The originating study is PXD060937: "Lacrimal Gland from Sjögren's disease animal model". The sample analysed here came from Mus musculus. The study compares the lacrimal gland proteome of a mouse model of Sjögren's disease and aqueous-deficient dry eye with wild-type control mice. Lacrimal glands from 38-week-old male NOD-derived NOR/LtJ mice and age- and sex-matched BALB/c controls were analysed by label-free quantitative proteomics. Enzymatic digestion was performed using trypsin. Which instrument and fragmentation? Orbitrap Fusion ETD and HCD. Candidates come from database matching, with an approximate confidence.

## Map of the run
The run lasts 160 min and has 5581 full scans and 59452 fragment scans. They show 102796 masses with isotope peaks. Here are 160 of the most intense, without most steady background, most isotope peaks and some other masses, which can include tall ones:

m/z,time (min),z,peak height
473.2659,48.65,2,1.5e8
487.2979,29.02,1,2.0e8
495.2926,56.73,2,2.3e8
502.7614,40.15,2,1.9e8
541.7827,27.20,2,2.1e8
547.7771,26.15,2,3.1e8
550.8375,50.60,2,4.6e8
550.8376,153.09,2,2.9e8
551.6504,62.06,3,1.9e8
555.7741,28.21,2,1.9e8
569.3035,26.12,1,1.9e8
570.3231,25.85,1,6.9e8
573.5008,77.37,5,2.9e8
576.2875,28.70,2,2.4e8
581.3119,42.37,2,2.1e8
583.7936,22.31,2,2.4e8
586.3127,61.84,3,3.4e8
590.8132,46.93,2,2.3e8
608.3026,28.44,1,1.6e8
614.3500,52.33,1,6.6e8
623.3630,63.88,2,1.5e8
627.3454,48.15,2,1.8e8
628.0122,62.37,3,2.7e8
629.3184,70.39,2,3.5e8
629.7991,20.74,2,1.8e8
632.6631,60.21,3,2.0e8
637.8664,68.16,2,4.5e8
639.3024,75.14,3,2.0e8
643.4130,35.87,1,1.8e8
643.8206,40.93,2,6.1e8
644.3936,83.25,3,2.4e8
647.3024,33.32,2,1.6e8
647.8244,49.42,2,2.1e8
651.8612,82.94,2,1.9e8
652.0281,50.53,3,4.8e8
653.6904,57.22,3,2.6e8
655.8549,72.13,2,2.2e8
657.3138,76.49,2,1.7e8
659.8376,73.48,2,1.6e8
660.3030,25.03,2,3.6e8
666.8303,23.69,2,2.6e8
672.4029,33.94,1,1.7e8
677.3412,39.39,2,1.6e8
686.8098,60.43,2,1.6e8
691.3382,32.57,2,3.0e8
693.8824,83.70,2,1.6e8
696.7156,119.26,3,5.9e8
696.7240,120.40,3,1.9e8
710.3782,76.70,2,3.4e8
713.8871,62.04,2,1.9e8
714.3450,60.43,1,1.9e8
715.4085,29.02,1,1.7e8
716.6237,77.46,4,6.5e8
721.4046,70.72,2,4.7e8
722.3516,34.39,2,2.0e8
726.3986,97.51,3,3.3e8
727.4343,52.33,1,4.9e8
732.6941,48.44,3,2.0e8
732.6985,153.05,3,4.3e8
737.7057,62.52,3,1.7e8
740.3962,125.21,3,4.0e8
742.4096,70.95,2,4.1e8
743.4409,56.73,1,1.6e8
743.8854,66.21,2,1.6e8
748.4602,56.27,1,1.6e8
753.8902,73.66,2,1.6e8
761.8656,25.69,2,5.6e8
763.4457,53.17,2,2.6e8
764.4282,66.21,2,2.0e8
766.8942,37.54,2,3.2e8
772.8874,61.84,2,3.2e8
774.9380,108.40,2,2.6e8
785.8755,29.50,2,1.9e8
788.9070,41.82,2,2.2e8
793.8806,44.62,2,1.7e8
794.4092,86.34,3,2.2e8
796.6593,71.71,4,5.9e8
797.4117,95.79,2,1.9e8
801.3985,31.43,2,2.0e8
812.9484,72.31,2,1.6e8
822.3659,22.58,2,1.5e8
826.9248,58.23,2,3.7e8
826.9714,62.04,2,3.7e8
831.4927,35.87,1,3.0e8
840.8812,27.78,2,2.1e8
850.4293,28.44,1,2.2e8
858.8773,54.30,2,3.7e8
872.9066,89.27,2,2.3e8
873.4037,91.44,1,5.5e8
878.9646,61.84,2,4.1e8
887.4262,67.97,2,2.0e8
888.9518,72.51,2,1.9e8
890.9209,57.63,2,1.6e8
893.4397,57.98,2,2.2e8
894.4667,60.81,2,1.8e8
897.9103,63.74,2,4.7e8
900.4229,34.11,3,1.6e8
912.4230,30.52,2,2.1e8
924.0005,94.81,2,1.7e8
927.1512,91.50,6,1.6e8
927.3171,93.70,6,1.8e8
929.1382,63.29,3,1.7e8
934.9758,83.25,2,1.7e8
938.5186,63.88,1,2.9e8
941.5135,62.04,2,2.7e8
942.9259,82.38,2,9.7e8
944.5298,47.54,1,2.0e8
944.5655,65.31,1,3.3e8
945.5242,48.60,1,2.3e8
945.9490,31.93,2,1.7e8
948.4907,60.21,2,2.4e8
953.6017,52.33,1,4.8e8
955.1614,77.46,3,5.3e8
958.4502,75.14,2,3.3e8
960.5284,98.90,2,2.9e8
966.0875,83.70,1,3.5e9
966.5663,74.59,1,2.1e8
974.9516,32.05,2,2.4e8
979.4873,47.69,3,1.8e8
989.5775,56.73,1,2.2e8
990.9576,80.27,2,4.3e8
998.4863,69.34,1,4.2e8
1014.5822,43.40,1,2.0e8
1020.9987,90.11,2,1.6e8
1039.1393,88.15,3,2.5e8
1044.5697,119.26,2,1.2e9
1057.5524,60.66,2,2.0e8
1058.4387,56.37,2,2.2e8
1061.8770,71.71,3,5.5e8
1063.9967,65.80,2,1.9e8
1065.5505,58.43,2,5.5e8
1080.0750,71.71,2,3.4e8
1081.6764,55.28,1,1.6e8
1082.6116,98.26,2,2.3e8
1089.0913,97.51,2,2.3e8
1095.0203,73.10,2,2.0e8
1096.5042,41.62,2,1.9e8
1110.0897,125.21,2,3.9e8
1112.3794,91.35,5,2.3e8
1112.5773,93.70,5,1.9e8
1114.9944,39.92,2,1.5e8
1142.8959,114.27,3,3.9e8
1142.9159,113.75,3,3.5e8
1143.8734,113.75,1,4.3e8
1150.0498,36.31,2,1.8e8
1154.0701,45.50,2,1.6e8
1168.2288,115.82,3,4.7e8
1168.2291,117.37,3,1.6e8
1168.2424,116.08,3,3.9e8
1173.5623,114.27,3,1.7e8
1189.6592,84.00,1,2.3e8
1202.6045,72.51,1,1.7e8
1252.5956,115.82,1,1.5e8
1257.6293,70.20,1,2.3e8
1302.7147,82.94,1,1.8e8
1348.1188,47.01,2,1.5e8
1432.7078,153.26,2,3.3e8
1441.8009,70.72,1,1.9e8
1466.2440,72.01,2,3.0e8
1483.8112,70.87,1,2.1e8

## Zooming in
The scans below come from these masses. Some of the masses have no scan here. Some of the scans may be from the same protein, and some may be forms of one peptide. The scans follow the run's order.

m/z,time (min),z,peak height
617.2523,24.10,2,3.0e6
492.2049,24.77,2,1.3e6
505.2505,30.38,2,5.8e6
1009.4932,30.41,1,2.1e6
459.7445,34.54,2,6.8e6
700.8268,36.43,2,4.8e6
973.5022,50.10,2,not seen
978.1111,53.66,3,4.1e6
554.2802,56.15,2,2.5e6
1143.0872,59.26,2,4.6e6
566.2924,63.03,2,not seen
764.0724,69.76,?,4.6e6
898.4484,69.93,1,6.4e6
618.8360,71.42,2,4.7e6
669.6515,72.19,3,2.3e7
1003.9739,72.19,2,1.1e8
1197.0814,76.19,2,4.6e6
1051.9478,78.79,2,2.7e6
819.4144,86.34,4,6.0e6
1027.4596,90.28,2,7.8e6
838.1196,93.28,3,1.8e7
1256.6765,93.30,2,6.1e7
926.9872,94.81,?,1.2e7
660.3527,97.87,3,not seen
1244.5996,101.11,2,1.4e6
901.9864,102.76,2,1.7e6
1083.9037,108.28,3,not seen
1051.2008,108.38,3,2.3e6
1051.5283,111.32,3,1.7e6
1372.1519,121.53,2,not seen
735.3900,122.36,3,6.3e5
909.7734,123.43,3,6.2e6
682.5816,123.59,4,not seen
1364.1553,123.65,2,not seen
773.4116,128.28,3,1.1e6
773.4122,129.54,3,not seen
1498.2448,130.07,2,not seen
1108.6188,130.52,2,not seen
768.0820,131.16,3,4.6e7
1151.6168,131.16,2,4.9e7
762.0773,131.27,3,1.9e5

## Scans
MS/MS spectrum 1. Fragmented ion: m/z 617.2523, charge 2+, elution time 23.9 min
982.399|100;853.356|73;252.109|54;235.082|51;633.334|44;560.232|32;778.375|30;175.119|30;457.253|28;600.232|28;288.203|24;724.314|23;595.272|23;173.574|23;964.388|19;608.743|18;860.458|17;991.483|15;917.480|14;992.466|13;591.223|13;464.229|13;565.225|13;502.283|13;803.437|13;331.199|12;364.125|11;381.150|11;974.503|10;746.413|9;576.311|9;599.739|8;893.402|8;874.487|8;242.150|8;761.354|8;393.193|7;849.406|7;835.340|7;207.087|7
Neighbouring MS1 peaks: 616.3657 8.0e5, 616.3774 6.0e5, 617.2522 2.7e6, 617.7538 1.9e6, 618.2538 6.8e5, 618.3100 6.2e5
Shortlist:
- NHEEEMASMR, 99%
From: Keratin, type I cytoskeletal 14 (Krt14, Q61781) (or a close relative), a common contaminant
Fragment annotation:
175.119,y1
235.082,b2-NH3
252.109,b2
364.125,b3-NH3
381.150,b3
393.193,y3
464.229,y4
560.232,y9^2
595.272,y5
608.743,precursor-NH3^2
724.314,y6
835.340,y7-H2O
853.356,y7
964.388,y8-H2O
982.399,y8

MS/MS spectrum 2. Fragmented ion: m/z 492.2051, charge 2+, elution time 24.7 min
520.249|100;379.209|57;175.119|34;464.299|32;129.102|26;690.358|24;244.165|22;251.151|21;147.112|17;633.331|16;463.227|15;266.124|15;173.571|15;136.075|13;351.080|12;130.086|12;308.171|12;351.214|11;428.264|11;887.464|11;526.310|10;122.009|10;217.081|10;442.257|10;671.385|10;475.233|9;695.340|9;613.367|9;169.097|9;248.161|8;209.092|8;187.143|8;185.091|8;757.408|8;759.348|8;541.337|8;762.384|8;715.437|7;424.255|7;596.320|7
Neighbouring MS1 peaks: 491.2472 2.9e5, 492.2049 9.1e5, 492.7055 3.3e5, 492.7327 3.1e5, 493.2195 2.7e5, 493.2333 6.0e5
Shortlist:
- GSC(+45.99)GIGGGSSR, 99%
From: Keratin, type I cytoskeletal 14 (Krt14, Q61781) (or a close relative), a common contaminant
Fragment annotation:
175.119,y1
351.080,b4
463.227,y5
520.249,y6
633.331,y7
690.358,y8

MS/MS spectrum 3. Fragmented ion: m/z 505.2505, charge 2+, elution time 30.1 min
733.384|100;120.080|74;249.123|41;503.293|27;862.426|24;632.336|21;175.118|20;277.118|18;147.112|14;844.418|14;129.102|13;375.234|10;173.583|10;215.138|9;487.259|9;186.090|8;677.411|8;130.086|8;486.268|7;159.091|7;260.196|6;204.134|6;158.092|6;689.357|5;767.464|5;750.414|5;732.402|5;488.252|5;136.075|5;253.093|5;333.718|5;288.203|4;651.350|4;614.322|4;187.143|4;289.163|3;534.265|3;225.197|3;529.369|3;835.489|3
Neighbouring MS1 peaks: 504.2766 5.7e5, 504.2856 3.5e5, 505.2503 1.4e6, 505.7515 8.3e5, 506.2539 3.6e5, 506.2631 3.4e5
Shortlist:
- FETEQSLR, 99%
From: Keratin, type I cytoskeletal 14 (Krt14, Q61781) (or a close relative), a common contaminant
Fragment annotation:
120.080,imm(F)
158.092,y1-NH3
175.118,y1
249.123,a2
277.118,b2
288.203,y2
375.234,y3
486.268,y4-NH3
503.293,y4
614.322,y5-H2O
632.336,y5
733.384,y6
844.418,y7-H2O
862.426,y7

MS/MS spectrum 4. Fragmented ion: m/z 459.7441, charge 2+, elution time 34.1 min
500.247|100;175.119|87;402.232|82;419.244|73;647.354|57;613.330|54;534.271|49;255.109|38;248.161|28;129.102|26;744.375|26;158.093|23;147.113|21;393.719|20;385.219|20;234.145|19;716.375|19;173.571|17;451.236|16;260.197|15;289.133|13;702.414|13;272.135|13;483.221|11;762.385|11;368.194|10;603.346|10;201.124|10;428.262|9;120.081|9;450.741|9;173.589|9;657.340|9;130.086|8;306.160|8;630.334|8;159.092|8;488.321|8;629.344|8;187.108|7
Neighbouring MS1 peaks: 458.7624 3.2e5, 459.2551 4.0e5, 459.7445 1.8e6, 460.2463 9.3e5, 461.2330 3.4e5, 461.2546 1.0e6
Shortlist:
- DRLDLMR, 90%
From: Exocrine gland secreted peptide 15 (Esp15, A8R0U8)
Fragment annotation:
158.093,y1-NH3
175.119,y1
255.109,b2-NH3
272.135,b2
289.133,y2-NH3
306.160,y2
368.194,b3-NH3
385.219,b3
393.719,y6-NH3^2
402.232,y6^2
419.244,y3
450.741,precursor-H2O^2
451.236,precursor-NH3^2
483.221,b4-NH3
500.247,b4
534.271,y4
613.330,b5
629.344,y5-H2O
630.334,y5-NH3
647.354,y5
716.375,a6
744.375,b6

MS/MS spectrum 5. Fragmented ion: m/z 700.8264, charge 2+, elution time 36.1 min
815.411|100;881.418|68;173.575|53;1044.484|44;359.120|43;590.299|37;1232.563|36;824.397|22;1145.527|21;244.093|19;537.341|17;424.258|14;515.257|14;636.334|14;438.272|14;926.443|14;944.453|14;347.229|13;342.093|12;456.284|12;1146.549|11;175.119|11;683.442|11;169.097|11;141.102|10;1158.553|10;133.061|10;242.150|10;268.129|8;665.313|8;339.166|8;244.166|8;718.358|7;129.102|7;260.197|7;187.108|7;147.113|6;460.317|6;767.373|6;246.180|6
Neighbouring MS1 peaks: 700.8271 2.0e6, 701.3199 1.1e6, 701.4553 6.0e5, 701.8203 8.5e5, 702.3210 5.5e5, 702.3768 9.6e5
Shortlist:
- APSTYGGMSVTSSR, 99%
From: Keratin, type I cytoskeletal 14 (Krt14, Q61781) (or a close relative), a common contaminant
Fragment annotation:
141.102,a2
169.097,b2
175.119,y1
339.166,b4-H2O
636.334,y6
665.313,y13^2
767.373,y7
824.397,y8
881.418,y9
1044.484,y10
1145.527,y11
1232.563,y12

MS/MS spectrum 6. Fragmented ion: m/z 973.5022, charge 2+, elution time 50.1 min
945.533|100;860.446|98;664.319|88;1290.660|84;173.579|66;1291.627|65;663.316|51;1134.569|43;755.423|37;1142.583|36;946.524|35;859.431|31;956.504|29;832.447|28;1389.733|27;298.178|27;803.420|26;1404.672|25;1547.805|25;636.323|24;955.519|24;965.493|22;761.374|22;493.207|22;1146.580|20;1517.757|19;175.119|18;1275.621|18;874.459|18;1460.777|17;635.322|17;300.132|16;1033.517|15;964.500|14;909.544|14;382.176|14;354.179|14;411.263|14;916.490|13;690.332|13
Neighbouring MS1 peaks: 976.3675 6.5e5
Shortlist:
- LTTIIEEAEETQESKPK, 80%
From: Epiplakin (Eppk1, Q8R0W0), if the peptide is right
Fragment annotation:
298.178,b3-H2O
411.263,b4-H2O
964.500,precursor-H2O^2
1146.580,y10
1275.621,y11
1404.672,y12
1517.757,y13

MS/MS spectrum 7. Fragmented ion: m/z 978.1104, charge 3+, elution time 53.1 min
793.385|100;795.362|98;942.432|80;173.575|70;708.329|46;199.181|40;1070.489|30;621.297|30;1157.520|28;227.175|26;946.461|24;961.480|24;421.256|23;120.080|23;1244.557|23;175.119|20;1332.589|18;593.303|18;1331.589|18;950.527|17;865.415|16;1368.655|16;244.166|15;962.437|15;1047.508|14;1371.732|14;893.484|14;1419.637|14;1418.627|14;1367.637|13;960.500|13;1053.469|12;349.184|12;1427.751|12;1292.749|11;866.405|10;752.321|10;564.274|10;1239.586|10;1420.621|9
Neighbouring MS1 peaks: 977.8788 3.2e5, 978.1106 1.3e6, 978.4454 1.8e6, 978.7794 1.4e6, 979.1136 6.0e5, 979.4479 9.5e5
Shortlist:
- LLEGEDAHLSSSQFSSSSQFSSGSQSSR, 99%
From: Keratin, type I cytoskeletal 14 (Krt14, Q61781) (or a close relative), a common contaminant
Fragment annotation:
120.080,imm(F)
175.119,y1
199.181,a2
227.175,b2
349.184,y3
564.274,y5
621.297,y6
708.329,y7
795.362,y8
865.415,b8
942.432,y9
1047.508,b10-H2O
1053.469,y10-NH3
1070.489,y10
1157.520,y11
1239.586,b12
1244.557,y12
1331.589,y13
1332.589,y13 M+1
1367.637,b13
1418.627,y14
1419.637,y14 M+1

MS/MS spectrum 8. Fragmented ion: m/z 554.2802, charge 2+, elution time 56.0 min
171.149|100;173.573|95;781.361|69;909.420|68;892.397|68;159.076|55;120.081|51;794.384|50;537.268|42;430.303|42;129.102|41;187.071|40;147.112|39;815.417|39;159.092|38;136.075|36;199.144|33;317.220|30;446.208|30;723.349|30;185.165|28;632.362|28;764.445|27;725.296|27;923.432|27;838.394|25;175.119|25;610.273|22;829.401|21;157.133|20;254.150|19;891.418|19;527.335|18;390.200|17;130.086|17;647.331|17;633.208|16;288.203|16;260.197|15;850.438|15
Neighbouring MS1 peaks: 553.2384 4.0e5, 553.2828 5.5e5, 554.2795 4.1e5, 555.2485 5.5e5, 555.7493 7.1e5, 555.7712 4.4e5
Shortlist:
- VVQC(+45.99)SDLGLK, 99%
From: Biglycan (Bgn, P28653)
Fragment annotation:
129.102,y1-H2O
130.086,y1-NH3
147.112,y1
171.149,a2
199.144,b2
260.197,y2
317.220,y3
430.303,y4
446.208,y8-H2O^2
632.362,y6
781.361,y7
891.418,y8-H2O
892.397,y8-NH3
909.420,y8

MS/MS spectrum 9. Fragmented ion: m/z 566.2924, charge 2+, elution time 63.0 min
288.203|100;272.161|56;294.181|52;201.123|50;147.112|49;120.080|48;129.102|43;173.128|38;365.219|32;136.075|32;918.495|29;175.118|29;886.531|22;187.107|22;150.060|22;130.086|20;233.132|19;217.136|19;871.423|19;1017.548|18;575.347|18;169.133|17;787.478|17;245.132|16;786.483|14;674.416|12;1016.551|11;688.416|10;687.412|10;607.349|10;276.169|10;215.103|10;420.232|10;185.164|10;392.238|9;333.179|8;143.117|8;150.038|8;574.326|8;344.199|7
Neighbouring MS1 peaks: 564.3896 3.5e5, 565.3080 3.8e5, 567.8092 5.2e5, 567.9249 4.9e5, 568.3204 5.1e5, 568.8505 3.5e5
Shortlist: unidentified

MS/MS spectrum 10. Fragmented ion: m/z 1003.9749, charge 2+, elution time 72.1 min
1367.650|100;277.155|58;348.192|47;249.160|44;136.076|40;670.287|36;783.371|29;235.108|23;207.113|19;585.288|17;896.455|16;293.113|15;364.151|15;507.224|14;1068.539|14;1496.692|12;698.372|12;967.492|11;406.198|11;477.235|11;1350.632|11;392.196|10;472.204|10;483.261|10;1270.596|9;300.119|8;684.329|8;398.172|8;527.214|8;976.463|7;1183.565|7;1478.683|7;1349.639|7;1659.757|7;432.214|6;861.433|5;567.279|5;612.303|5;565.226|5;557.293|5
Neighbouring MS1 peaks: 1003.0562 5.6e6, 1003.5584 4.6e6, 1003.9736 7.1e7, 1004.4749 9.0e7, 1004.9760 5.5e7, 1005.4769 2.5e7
Shortlist:
- LYAYEPSDTALLYDNMK, 99%
From: Anterior gradient protein 2 homolog (Agr2, O88312)
Fragment annotation:
136.076,imm(Y)
207.113,YA-CO internal
235.108,YA internal
249.160,a2
277.155,b2
293.113,YE internal
300.119,PSD internal
348.192,b3
364.151,AYE internal
392.196,y3
398.172,YAY internal
472.204,PSDTA internal
507.224,y4
527.214,YAYE internal
585.288,PSDTAL internal
670.287,y5
684.329,y12^2
783.371,y6
896.455,y7
967.492,y8
1068.539,y9
1183.565,y10
1270.596,y11
1349.639,y12-H2O
1350.632,y12-NH3
1367.650,y12
1478.683,y13-H2O
1496.692,y13
1659.757,y14

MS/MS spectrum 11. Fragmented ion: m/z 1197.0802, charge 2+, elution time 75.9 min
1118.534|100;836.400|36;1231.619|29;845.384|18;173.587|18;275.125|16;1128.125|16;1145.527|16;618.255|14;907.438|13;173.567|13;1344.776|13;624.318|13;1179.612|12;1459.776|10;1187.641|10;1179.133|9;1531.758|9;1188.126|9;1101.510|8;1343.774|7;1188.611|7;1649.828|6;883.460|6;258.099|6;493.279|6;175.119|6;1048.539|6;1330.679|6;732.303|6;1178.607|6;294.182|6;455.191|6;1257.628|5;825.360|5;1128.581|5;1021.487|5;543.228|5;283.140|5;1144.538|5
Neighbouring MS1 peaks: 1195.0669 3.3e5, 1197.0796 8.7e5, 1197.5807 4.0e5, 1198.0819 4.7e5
Shortlist:
- QTAGNYNLSNVLPNAPDMAQFK, 90%
From: ADP-ribosylation factor GTPase-activating protein 3 (Arfgap3, Q9D8S3)
Fragment annotation:
283.140,b3-H2O
294.182,y2
455.191,b5-NH3
493.279,y4
543.228,PDMAQ internal
618.255,b6-NH3
624.318,y5
732.303,b7-NH3
836.400,y7
845.384,b8-NH3
907.438,y8
1021.487,y9
1101.510,y10-NH3
1118.534,y10
1144.538,b11-H2O
1145.527,b11-NH3
1231.619,y11
1257.628,b12-H2O
1330.679,y12
1531.758,y14

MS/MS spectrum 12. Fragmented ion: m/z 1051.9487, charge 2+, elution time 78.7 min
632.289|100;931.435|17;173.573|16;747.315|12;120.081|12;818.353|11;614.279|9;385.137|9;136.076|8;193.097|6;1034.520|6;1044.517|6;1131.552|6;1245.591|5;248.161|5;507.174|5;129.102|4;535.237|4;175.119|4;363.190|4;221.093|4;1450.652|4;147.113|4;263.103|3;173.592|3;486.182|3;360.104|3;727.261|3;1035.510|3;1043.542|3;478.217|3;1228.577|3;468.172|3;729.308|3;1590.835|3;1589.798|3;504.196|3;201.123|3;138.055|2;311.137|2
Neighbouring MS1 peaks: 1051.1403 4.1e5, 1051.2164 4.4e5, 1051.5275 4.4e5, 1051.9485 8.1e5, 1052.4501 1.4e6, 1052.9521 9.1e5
Shortlist:
- GYFDEDMNSILADPGDDTK, 99%
From: Epiplakin (Eppk1, Q8R0W0)
Fragment annotation:
120.081,imm(F)
129.102,y1-H2O
136.076,imm(Y)
147.113,y1
193.097,a2
201.123,SI internal
221.093,b2
248.161,y2
263.103,FD internal
311.137,YF internal
360.104,DED internal
363.190,y3
385.137,DPGD internal
478.217,y4
486.182,PGDDT internal
507.174,FDED internal
535.237,y5
614.279,y6-H2O
632.289,y6
727.261,b6
729.308,y7-H2O
747.315,y7
818.353,y8
931.435,y9
1044.517,y10
1131.552,y11
1228.577,y12-NH3
1245.591,y12

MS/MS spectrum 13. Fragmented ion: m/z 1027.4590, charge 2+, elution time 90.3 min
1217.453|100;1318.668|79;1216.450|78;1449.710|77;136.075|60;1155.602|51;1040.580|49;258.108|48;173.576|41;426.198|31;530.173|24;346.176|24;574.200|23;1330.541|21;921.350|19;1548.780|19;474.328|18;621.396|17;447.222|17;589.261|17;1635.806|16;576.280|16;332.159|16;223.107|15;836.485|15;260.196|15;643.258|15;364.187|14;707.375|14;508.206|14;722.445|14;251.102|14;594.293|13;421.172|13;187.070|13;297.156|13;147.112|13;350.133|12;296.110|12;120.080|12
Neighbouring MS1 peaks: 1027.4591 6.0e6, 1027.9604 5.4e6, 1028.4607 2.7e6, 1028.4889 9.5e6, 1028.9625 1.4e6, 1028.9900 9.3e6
Shortlist:
- LSYLTFIPSDDDIYDC(+45.99)K, 90%
From: H-2 class II histocompatibility antigen, A-D alpha chain (H2-Aa, P04228) (or a close relative)
Fragment annotation:
120.080,imm(F)
136.075,imm(Y)
147.112,y1
296.110,y2
346.176,b3-H2O
364.187,b3
530.173,PSDDD internal
574.200,y4
643.258,PSDDDI internal
707.375,b6-H2O
1216.450,y10
1217.453,y10 M+1

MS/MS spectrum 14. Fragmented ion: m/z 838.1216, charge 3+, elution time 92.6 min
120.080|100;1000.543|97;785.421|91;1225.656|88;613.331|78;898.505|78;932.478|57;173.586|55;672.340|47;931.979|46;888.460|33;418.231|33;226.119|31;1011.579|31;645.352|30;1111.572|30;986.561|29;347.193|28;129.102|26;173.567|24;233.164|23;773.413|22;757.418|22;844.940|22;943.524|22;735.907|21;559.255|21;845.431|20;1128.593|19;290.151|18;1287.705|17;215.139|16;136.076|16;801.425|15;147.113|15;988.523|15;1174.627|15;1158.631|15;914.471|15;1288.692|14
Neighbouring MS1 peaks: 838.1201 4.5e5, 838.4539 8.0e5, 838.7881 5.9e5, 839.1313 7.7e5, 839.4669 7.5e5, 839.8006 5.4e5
Shortlist:
- LPEFGQLILFEPQGGLQNIAAEK, 99%
From: H-2 class II histocompatibility antigen, A-D alpha chain (H2-Aa, P04228)
Fragment annotation:
120.080,imm(F)
129.102,y1-H2O
147.113,y1
226.119,PQ internal
347.193,y3
418.231,y4
559.255,PEFGQ internal
613.331,y12^2
645.352,y6
672.340,b6
773.413,y7
785.421,b7
898.505,b8
943.524,y9
1000.543,y10
1011.579,b9
1111.572,y11-NH3
1128.593,y11
1225.656,y12
1287.705,b11

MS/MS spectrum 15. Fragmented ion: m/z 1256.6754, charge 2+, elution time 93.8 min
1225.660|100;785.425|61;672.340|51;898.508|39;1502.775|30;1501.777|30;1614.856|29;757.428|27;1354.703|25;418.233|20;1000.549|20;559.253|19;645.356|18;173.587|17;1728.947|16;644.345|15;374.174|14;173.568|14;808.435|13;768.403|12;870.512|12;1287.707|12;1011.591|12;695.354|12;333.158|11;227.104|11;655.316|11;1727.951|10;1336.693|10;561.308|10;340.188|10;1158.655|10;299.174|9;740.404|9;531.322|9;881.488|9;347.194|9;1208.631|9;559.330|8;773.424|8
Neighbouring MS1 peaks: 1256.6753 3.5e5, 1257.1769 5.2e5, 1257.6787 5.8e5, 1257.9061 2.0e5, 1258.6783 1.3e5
Same neutral mass as scan 14, in a different charge state. Shared peaks include scan 14's b9, b11, y3, y4, y6, y7, y10 and y12.
Shortlist:
- LPEFGQLILFEPQGGLQNIAAEK, 99%
From: H-2 class II histocompatibility antigen, A-D alpha chain (H2-Aa, P04228)
Fragment annotation:
227.104,PE internal
299.174,GQL internal
333.158,FGQ internal
340.188,b3
347.194,y3
374.174,PEF internal
418.233,y4
531.322,y5
559.253,PEFGQ internal
644.345,a6
645.356,y6
655.316,b6-NH3
672.340,b6
757.428,a7
768.403,b7-NH3
773.424,y7
785.425,b7
870.512,a8
881.488,b8-NH3
898.508,b8
1000.549,y10
1011.591,b9
1158.655,b10
1208.631,y12-NH3
1225.660,y12
1287.707,b11
1336.693,y13-H2O
1354.703,y13
1501.777,y14
1502.775,y14 M+1
1614.856,y15
1727.951,y16
1728.947,y16 M+1

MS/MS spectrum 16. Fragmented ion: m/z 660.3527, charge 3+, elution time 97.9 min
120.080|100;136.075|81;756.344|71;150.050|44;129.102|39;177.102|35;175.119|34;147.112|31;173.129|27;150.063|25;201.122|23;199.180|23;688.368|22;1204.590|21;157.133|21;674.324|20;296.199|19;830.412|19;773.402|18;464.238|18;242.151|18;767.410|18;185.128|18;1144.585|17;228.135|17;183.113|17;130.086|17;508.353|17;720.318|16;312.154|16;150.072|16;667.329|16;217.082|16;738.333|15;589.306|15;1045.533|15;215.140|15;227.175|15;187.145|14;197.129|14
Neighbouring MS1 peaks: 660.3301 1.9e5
Shortlist:
- LAEQFVLLN(-17.03)LVYETTDK, 35%
From: Anterior gradient protein 2 homolog (Agr2, O88312), if the peptide is right
Fragment annotation:
120.080,imm(F)
129.102,y1-H2O
130.086,y1-NH3
136.075,imm(Y)
147.112,y1
157.133,a2
185.128,b2
199.180,LL-CO internal
217.082,TD internal
227.175,LL internal
464.238,y4
589.306,b5
688.368,b6
738.333,y6-H2O
756.344,y6

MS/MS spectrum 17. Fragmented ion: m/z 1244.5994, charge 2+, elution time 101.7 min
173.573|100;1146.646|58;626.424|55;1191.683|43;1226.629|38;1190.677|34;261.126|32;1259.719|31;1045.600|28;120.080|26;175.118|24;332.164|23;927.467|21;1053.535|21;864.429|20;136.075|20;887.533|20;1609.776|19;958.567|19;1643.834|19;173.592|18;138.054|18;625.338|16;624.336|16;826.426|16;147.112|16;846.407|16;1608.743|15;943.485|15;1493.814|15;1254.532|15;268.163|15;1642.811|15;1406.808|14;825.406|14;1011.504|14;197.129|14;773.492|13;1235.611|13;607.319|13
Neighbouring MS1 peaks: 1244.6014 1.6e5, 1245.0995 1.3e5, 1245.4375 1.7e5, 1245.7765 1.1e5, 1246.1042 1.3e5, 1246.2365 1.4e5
Shortlist:
- AFTNPEDAC(+45.99)SFITSANFPALVVK, 99%
From: Trifunctional purine biosynthetic protein adenosine-3 (Gart, Q64737)
Fragment annotation:
120.080,imm(F)
147.112,y1
626.424,y6
773.492,y7
887.533,y8
958.567,y9
1045.600,y10
1146.646,y11
1235.611,precursor-H2O^2
1259.719,y12
1406.808,y13
1493.814,y14
1642.811,y15

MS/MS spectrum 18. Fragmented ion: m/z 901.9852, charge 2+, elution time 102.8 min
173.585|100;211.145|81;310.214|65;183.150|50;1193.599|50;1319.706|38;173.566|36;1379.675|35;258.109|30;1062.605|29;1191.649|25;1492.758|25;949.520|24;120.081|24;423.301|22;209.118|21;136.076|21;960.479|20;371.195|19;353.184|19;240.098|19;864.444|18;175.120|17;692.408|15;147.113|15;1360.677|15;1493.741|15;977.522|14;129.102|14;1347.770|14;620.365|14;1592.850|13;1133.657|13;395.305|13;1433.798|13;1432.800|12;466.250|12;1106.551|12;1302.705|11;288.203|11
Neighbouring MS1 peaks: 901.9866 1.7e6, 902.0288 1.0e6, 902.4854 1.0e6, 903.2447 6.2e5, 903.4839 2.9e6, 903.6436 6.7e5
Shortlist:
- EQLIQELQELLQYR, 99%
From: Myomegalin (Pde4dip, Q80YT7)
Fragment annotation:
136.076,imm(Y)
175.120,y1
240.098,b2-H2O
258.109,b2
353.184,b3-H2O
371.195,b3
466.250,y3
692.408,y5
949.520,y7
1062.605,y8
1191.649,y9
1302.705,y10-NH3
1319.706,y10
1432.800,y11
1433.798,y11 M+1

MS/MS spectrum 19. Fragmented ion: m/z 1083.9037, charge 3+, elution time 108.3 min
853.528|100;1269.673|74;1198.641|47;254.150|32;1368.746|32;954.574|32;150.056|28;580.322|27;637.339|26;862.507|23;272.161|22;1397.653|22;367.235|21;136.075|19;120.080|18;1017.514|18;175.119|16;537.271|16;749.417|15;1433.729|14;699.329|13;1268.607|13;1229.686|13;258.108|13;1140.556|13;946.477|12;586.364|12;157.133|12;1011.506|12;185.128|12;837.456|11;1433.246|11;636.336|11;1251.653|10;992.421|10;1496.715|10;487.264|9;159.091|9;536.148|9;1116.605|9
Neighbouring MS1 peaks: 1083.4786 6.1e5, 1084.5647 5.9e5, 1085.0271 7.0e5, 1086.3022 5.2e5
Shortlist:
- ALSIPPNIDVLLC(+45.99)EQEVVADETPAVQAVLR as its M+1 isotope, 90%
From: ATP-binding cassette sub-family F member 1 (Abcf1, Q6P542)
Fragment annotation:
157.133,a2
175.119,y1
185.128,b2
254.150,b3-H2O
258.108,EQ internal
272.161,b3
367.235,b4-H2O
536.148,C(+45.99)EQE internal
586.364,y5
636.336,PPNIDV internal
637.339,PPNIDV internal M+1
853.528,y8
954.574,y9
1198.641,y11
1251.653,y12-H2O
1269.673,y12
1368.746,y13

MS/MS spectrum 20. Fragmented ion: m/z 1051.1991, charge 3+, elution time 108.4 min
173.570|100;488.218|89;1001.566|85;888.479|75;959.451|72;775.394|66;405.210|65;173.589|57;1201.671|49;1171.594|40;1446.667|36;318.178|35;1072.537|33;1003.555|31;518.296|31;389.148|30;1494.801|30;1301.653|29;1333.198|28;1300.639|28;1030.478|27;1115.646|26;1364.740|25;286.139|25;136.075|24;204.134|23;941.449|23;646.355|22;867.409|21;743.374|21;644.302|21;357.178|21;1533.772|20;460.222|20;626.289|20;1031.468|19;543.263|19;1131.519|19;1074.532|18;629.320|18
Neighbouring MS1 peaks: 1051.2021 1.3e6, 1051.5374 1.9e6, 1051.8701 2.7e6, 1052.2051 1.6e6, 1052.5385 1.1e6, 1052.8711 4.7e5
Shortlist:
- VGEMAPPNAYTVTDLVEYSIIIEQLSNGK, 98%
From: Dolichyl-diphosphooligosaccharide--protein glycosyltransferase 48 kDa subunit (Ddost, O54734)
Fragment annotation:
136.075,imm(Y)
204.134,y2
286.139,b3
318.178,y3
389.148,GEMA internal
405.210,y4
460.222,a5
488.218,b5
518.296,y5
629.320,y6-NH3
644.302,PPNAYT internal
646.355,y6
775.394,y7
867.409,b9
888.479,y8
1001.566,y9
1030.478,b10
1131.519,b11
1201.671,y11
1364.740,y12
1446.667,b14

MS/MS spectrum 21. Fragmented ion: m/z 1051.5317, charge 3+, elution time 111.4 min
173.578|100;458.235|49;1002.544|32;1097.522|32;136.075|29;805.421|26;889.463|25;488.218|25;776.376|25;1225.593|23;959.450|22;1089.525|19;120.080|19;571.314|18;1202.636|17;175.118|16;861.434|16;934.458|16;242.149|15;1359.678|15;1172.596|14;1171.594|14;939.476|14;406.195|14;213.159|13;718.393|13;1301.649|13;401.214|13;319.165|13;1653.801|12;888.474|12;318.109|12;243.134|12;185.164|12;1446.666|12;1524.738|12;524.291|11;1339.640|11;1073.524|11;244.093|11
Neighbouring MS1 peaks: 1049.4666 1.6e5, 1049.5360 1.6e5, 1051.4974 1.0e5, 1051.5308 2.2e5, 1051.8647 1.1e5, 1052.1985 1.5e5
Shortlist: not identified

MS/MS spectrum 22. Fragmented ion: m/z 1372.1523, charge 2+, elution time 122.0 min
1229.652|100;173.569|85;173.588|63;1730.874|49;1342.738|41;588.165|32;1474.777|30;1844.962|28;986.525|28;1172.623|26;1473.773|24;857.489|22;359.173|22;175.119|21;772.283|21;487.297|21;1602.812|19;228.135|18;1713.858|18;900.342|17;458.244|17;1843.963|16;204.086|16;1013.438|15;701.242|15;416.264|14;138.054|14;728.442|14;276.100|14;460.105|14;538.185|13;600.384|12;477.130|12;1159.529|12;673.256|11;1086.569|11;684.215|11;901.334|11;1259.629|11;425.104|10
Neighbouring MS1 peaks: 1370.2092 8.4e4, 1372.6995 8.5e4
Shortlist:
- YC(+45.99)M(+15.99)QLAQIQEMIGSVEEQLAQLR, 99%
From: Keratin, type I cytoskeletal 14 (Krt14, Q61781) (or a close relative), a common contaminant
Fragment annotation:
175.119,y1
276.100,M(+15.99)Q internal
416.264,y3
460.105,b3
487.297,y4
538.185,C(+45.99)M(+15.99)QL internal
588.165,b4
600.384,y5
673.256,a5
684.215,b5-NH3
701.242,b5
728.442,y6
772.283,b6
857.489,y7
900.342,b7
986.525,y8
1013.438,b8
1172.623,y10
1229.652,y11
1342.738,y12
1473.773,y13
1474.777,y13 M+1
1602.812,y14
1713.858,y15-NH3
1730.874,y15
1843.963,y16
1844.962,y16 M+1

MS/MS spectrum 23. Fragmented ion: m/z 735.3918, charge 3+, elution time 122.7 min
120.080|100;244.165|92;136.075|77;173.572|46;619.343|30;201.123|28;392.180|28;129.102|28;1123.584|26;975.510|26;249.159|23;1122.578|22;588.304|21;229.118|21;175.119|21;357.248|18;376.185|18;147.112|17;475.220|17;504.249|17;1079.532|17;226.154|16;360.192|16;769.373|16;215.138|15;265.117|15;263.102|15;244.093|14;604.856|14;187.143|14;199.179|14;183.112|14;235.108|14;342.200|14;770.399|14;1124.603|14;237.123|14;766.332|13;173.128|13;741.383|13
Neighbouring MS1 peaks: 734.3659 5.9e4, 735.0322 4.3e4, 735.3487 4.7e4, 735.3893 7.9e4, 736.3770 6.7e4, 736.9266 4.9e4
Shortlist:
- LDYITYLSIFDQLFDIPK, 99%
From: Splicing factor 3A subunit 3 (Sf3a3, Q9D554)
Fragment annotation:
120.080,imm(F)
129.102,y1-H2O
136.075,imm(Y)
147.112,y1
187.143,IT-CO internal
201.123,a2
215.138,IT internal
226.154,y2-H2O
229.118,b2
235.108,FD-CO internal
237.123,TY-CO internal
244.093,DQ internal
244.165,y2
263.102,FD internal
265.117,TY internal
357.248,y3
376.185,IFD internal
392.180,b3
588.304,b5-H2O
619.343,y5
741.383,a6
769.373,b6
975.510,y8
1122.578,y9
1123.584,y9 M+1

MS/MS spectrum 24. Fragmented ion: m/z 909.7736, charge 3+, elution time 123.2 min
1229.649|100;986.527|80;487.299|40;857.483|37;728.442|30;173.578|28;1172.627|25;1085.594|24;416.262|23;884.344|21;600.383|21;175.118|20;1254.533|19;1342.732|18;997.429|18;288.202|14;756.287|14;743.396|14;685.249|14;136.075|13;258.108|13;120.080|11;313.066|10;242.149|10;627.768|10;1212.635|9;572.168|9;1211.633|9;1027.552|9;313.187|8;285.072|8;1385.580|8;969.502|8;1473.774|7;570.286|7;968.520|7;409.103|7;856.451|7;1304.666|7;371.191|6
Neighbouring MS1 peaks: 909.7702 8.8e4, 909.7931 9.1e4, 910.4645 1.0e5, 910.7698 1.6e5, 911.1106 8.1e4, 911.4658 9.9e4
Against scan 22, this peptide measures about 15.99 Da lighter. The peaks in common include scan 22's y5, y6, y7, y8, y10, y11, y12 and y13. Shifted by that mass: scan 22's b4 to 572.168, b5 to 685.249, b6 to 756.287, b7 to 884.344, b8 to 997.429.
Shortlist:
- YC(+45.99)MQLAQIQEMIGSVEEQLAQLR, 99%
From: Keratin, type I cytoskeletal 14 (Krt14, Q61781) (or a close relative), a common contaminant
Fragment annotation:
136.075,imm(Y)
175.118,y1
242.149,QL internal
258.108,QE internal
285.072,a2
288.202,y2
313.066,b2
313.187,QLA internal
371.191,IQE internal
409.103,C(+45.99)MQ internal
416.262,y3
487.299,y4
572.168,b4
600.383,y5
685.249,b5
728.442,y6
756.287,b6
857.483,y7
884.344,b7
968.520,y8-H2O
969.502,y8-NH3
986.527,y8
997.429,b8
1085.594,y9
1172.627,y10
1211.633,y11-H2O
1212.635,y11-H2O M+1
1229.649,y11
1254.533,b10
1342.732,y12
1385.580,b11
1473.774,y13

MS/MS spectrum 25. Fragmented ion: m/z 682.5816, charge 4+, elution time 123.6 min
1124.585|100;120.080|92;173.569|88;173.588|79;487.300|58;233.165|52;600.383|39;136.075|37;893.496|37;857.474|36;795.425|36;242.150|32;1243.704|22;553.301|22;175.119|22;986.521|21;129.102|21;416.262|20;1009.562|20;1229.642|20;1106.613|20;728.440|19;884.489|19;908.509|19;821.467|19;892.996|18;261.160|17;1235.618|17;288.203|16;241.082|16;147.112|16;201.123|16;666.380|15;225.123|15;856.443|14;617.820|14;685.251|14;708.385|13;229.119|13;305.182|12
The same neutral mass as scan 24, in a different charge state and at about the same time. Recurring here: that scan's y2, y3, y4, y5, y6, y7, y8 and y11.
Shortlist:
- YC(+45.99)MQLAQIQEMIGSVEEQLAQLR, 90%
From: Keratin, type I cytoskeletal 14 (Krt14, Q61781) (or a close relative), a common contaminant
Fragment annotation:
136.075,imm(Y)
175.119,y1
288.203,y2
416.262,y3
487.300,y4
600.383,y5
685.251,b5
728.440,y6
857.474,y7
986.521,y8
1229.642,y11
Looks chimeric with: IQDTIEITGTFK (2+), giving y1 147.112, b2 242.150, y5 553.301, y6 666.380, y7 795.425, y8 908.509, y9 1009.562, y10 1124.585

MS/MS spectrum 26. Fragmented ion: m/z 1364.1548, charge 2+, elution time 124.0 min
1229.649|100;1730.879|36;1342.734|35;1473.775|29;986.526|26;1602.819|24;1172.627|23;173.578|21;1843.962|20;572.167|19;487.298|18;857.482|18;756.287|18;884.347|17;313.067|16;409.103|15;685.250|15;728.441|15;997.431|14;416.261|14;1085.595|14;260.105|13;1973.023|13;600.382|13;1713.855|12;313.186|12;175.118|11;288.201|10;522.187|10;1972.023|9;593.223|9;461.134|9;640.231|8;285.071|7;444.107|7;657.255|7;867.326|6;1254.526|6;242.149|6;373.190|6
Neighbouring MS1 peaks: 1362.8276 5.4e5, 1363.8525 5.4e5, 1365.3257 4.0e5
The same neutral mass as scan 25, in a different charge state and at about the same time. The peaks in common include that scan's y2, y3, y4, y5, y6, y7, y8 and y11.
Shortlist:
- YC(+45.99)MQLAQIQEMIGSVEEQLAQLR, 99%
From: Keratin, type I cytoskeletal 14 (Krt14, Q61781) (or a close relative), a common contaminant
Fragment annotation:
175.118,y1
242.149,QL internal
260.105,MQ internal
285.071,a2
288.201,y2
313.067,b2
313.186,QLA internal
373.190,MQL internal
409.103,C(+45.99)MQ internal
416.261,y3
444.107,b3
487.298,y4
522.187,C(+45.99)MQL internal
572.167,b4
600.382,y5
657.255,a5
685.250,b5
728.441,y6
756.287,b6
857.482,y7
867.326,b7-NH3
884.347,b7
986.526,y8
997.431,b8
1085.595,y9
1172.627,y10
1229.649,y11
1254.526,b10
1342.734,y12
1473.775,y13
1602.819,y14
1713.855,y15-NH3
1730.879,y15
1843.962,y16
1972.023,y17
1973.023,y17 M+1

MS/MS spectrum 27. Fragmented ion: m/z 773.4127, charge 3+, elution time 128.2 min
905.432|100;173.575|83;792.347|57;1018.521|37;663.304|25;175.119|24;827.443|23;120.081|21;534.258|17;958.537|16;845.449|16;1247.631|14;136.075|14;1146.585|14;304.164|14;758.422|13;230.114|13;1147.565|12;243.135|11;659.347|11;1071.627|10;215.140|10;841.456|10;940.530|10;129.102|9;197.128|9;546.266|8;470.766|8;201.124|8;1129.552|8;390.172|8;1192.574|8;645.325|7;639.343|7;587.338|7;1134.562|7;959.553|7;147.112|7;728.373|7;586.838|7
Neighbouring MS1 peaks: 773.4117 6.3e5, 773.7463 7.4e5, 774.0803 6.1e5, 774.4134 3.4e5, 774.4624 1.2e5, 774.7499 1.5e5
Shortlist:
- LGVM(+15.99)ELVSLLTQIIEETEER, 99%
From: Epiplakin (Eppk1, Q8R0W0)
Fragment annotation:
175.119,y1
215.140,LT internal
230.114,TQ internal
243.135,EL internal
304.164,y2
390.172,M(+15.99)EL internal
534.258,y4
546.266,b5
659.347,b6
663.304,y5
758.422,b7
792.347,y6
827.443,b8-H2O
845.449,b8
905.432,y7
940.530,b9-H2O
958.537,b9
1018.521,y8
1071.627,b10
1129.552,y9-NH3
1146.585,y9
1247.631,y10

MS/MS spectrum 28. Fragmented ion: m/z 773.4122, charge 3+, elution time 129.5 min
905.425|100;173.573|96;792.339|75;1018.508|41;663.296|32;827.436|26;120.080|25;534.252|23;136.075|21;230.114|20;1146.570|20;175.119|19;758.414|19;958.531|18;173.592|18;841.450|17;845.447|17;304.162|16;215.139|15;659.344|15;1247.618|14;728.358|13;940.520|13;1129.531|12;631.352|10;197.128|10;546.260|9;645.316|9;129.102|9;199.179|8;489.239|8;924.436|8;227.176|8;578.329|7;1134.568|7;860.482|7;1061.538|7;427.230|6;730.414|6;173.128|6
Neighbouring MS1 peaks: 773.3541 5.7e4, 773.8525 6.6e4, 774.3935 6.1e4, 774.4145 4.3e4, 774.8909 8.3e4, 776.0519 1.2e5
Same precursor as scan 27. The peaks in common include scan 27's y2, y4, y5, y6, y7, y8, y9 and y10.
Shortlist:
- LGVM(+15.99)ELVSLLTQIIEETEER, 99%
From: Epiplakin (Eppk1, Q8R0W0)
Fragment annotation:
175.119,y1
197.128,LT-H2O internal
199.179,LL-CO internal
215.139,LT internal
227.176,LL internal
230.114,TQ internal
304.162,y2
489.239,VM(+15.99)EL internal
534.252,y4
546.260,b5
631.352,a6
659.344,b6
663.296,y5
730.414,a7
758.414,b7
792.339,y6
827.436,b8-H2O
845.447,b8
905.425,y7
940.520,b9-H2O
958.531,b9
1018.508,y8
1129.531,y9-NH3
1146.570,y9
1247.618,y10

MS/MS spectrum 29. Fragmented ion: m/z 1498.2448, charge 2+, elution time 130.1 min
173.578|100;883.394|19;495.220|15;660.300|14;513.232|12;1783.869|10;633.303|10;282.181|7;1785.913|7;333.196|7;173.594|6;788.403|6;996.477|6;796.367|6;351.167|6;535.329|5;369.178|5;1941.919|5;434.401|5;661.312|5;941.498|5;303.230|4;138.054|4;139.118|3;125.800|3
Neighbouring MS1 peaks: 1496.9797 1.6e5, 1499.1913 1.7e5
Shortlist:
- (-17.03)-QVTGSGFPAILSAPWYLDLISYGQDWK, 90%
From: Beta-hexosaminidase subunit beta (Hexb, P20060)
Fragment annotation:
282.181,PAI internal
333.196,y2
351.167,b4-H2O
369.178,b4
495.220,b6-H2O
513.232,b6
633.303,y5
660.300,b7
788.403,PWYLDL internal
796.367,y6
883.394,y7
996.477,y8
1783.869,y14
1941.919,y16

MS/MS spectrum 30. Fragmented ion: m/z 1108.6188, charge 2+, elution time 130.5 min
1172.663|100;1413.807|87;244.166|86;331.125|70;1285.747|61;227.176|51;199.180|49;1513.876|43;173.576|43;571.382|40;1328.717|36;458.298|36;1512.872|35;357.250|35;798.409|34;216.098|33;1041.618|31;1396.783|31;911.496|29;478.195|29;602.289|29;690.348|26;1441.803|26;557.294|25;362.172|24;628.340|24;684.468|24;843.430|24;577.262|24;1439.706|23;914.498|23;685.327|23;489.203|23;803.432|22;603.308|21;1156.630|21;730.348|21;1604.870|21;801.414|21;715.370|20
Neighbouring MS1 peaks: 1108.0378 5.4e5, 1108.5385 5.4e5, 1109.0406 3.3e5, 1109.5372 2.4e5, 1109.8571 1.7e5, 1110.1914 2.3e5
Shortlist:
- LLSQDFVQIMEDIILTLPK, 99%
From: Probable ATP-dependent RNA helicase DDX6 (Ddx6, P54823)
Fragment annotation:
199.180,a2
216.098,SQ internal
227.176,b2
244.166,y2
331.125,SQD internal
357.250,y3
362.172,DFV internal
458.298,y4
478.195,SQDF internal
489.203,IMED internal
557.294,b5
571.382,y5
684.468,y6
803.432,b7
1041.618,y9
1172.663,y10
1285.747,y11
1396.783,y12-NH3
1413.807,y12
1512.872,y13
1513.876,y13 M+1

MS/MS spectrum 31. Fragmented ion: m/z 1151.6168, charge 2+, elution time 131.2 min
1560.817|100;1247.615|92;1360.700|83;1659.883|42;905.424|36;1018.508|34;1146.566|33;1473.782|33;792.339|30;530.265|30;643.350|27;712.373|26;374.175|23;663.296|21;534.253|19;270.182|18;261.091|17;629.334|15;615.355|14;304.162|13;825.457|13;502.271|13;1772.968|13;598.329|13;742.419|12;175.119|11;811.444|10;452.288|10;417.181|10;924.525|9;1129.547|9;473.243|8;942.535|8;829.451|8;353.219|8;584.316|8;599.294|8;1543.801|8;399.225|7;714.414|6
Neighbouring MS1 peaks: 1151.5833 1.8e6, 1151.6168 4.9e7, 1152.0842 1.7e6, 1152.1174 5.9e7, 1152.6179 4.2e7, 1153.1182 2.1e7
Relative to scan 28, the neutral mass is about 16.00 Da lighter. Shared peaks include scan 28's y2, y4, y5, y6, y7, y8, y9 and y10. Shifted by that mass: scan 28's b5 to 530.265, b6 to 643.350, b7 to 742.419, b8 to 829.451, b9 to 942.535.
Shortlist:
- LGVMELVSLLTQIIEETEER, 98%
From: Epiplakin (Eppk1, Q8R0W0)
Fragment annotation:
175.119,y1
261.091,ME internal
270.182,b3
304.162,y2
374.175,MEL internal
417.181,GVME internal
473.243,VMEL internal
502.271,a5
530.265,b5
534.253,y4
615.355,a6
643.350,b6
663.296,y5
742.419,b7
792.339,y6
811.444,b8-H2O
829.451,b8
905.424,y7
924.525,b9-H2O
942.535,b9
1018.508,y8
1129.547,y9-NH3
1146.566,y9
1247.615,y10
1360.700,y11
1473.782,y12
1543.801,y13-NH3
1560.817,y13
1659.883,y14
1772.968,y15

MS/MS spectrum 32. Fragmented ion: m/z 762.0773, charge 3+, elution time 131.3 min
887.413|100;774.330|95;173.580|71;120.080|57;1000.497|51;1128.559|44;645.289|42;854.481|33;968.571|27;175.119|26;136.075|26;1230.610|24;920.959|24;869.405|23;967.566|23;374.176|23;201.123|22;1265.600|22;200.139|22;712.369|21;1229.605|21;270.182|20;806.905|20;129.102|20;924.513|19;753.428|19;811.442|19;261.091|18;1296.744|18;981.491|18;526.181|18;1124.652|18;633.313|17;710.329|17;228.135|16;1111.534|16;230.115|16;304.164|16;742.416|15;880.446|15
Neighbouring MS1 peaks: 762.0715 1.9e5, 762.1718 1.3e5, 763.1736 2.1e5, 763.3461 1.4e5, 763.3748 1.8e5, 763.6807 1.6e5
Compared with scan 31, the neutral mass is about 18.01 Da lighter. The peaks in common include scan 31's b3, b7, y1 and y2. Moved by the same mass: that scan's y5 to 645.289, y6 to 774.330, y7 to 887.413, y8 to 1000.497, y9 to 1128.559.
Shortlist:
- LGVMELVSLLTQIIEET(-18.01)EER, 55%
- LGVMELVSLLTQIIEE(-18.01)TEER, 15%
- LGVMELVSLLTQIIEETE(-18.01)ER, 15%
From: Epiplakin (Eppk1, Q8R0W0)
Fragment annotation for the first candidate:
175.119,y1
201.123,SL internal
230.115,TQ internal
261.091,ME internal
270.182,b3
304.164,y2
374.176,MEL internal
645.289,y5
742.416,b7
774.330,y6
811.442,b8-H2O
869.405,y7-H2O
887.413,y7
1000.497,y8
1111.534,y9-NH3
1128.559,y9
1229.605,y10
1230.610,y10 M+1

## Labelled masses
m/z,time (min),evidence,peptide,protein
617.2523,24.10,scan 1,NHEEEMASMR,"Krt14 (or a close relative), a contaminant"
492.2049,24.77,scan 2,GSC(+45.99)GIGGGSSR,"Krt14 (or a close relative), a contaminant"
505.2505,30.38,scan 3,FETEQSLR,"Krt14 (or a close relative), a contaminant"
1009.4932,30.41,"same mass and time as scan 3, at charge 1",FETEQSLR,"Krt14 (or a close relative), a contaminant"
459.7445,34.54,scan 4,DRLDLMR,Esp15
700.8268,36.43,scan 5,APSTYGGMSVTSSR,"Krt14 (or a close relative), a contaminant"
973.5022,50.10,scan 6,LTTIIEEAEETQESKPK (uncertain),"Eppk1, if the peptide is right"
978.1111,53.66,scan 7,LLEGEDAHLSSSQFSSSSQFSSGSQSSR,"Krt14 (or a close relative), a contaminant"
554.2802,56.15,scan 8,VVQC(+45.99)SDLGLK,Bgn
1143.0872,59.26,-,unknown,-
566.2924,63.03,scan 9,unknown,-
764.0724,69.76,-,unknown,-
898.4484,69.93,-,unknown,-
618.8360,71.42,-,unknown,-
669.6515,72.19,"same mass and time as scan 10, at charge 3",LYAYEPSDTALLYDNMK,Agr2
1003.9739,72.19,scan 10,LYAYEPSDTALLYDNMK,Agr2
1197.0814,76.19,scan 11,QTAGNYNLSNVLPNAPDMAQFK,Arfgap3
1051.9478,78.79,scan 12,GYFDEDMNSILADPGDDTK,Eppk1
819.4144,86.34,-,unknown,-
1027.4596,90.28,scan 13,LSYLTFIPSDDDIYDC(+45.99)K,H2-Aa (or a close relative)
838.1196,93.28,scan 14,LPEFGQLILFEPQGGLQNIAAEK,H2-Aa
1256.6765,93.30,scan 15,LPEFGQLILFEPQGGLQNIAAEK,H2-Aa
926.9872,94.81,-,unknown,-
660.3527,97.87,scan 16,LAEQFVLLN(-17.03)LVYETTDK (only a guess),"Agr2, if the peptide is right"
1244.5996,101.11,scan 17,AFTNPEDAC(+45.99)SFITSANFPALVVK,Gart
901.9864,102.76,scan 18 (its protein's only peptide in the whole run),EQLIQELQELLQYR,Pde4dip (rests on one peptide)
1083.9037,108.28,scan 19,ALSIPPNIDVLLC(+45.99)EQEVVADETPAVQAVLR as its M+1 isotope,Abcf1
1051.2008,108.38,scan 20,VGEMAPPNAYTVTDLVEYSIIIEQLSNGK,Ddost
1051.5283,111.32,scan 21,unknown,-
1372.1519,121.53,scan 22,YC(+45.99)M(+15.99)QLAQIQEMIGSVEEQLAQLR,"Krt14 (or a close relative), a contaminant"
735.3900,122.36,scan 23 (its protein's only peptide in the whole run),LDYITYLSIFDQLFDIPK,Sf3a3 (rests on one peptide)
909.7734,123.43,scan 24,YC(+45.99)MQLAQIQEMIGSVEEQLAQLR,"Krt14 (or a close relative), a contaminant"
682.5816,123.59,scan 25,YC(+45.99)MQLAQIQEMIGSVEEQLAQLR,"Krt14 (or a close relative), a contaminant"
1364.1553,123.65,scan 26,YC(+45.99)MQLAQIQEMIGSVEEQLAQLR,"Krt14 (or a close relative), a contaminant"
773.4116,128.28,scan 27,LGVM(+15.99)ELVSLLTQIIEETEER,Eppk1
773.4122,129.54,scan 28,LGVM(+15.99)ELVSLLTQIIEETEER,Eppk1
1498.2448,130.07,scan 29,(-17.03)-QVTGSGFPAILSAPWYLDLISYGQDWK,Hexb
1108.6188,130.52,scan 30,LLSQDFVQIMEDIILTLPK,Ddx6
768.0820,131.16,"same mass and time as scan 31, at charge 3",LGVMELVSLLTQIIEETEER,Eppk1
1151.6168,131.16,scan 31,LGVMELVSLLTQIIEETEER,Eppk1
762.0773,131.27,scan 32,LGVMELVSLLTQIIEET(-18.01)EER (site uncertain),Eppk1

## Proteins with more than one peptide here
- Scans 1, 2, 3, 5, 7, 22, 24, 25 and 26: 6 peptides of Keratin, type I cytoskeletal 14 (Krt14, Q61781), a common contaminant. These scans cover residues 16-26, 38-51, 210-217, 258-267, 372-394 and 424-451 of its 484 residues. 1 of the peptides could also come from a close relative.
- Scans 12, 27, 28, 31 and 32: 2 peptides of Epiplakin (Eppk1, Q8R0W0). These scans cover residues 2374-2392 and 2672-2691 of its 6548 residues. Scan 6 may belong here too.
- Scans 13, 14 and 15: 2 peptides of H-2 class II histocompatibility antigen, A-D alpha chain (H2-Aa, P04228). These scans cover residues 72-94 and 175-191 of its 256 residues. 1 of the peptides could also come from a close relative.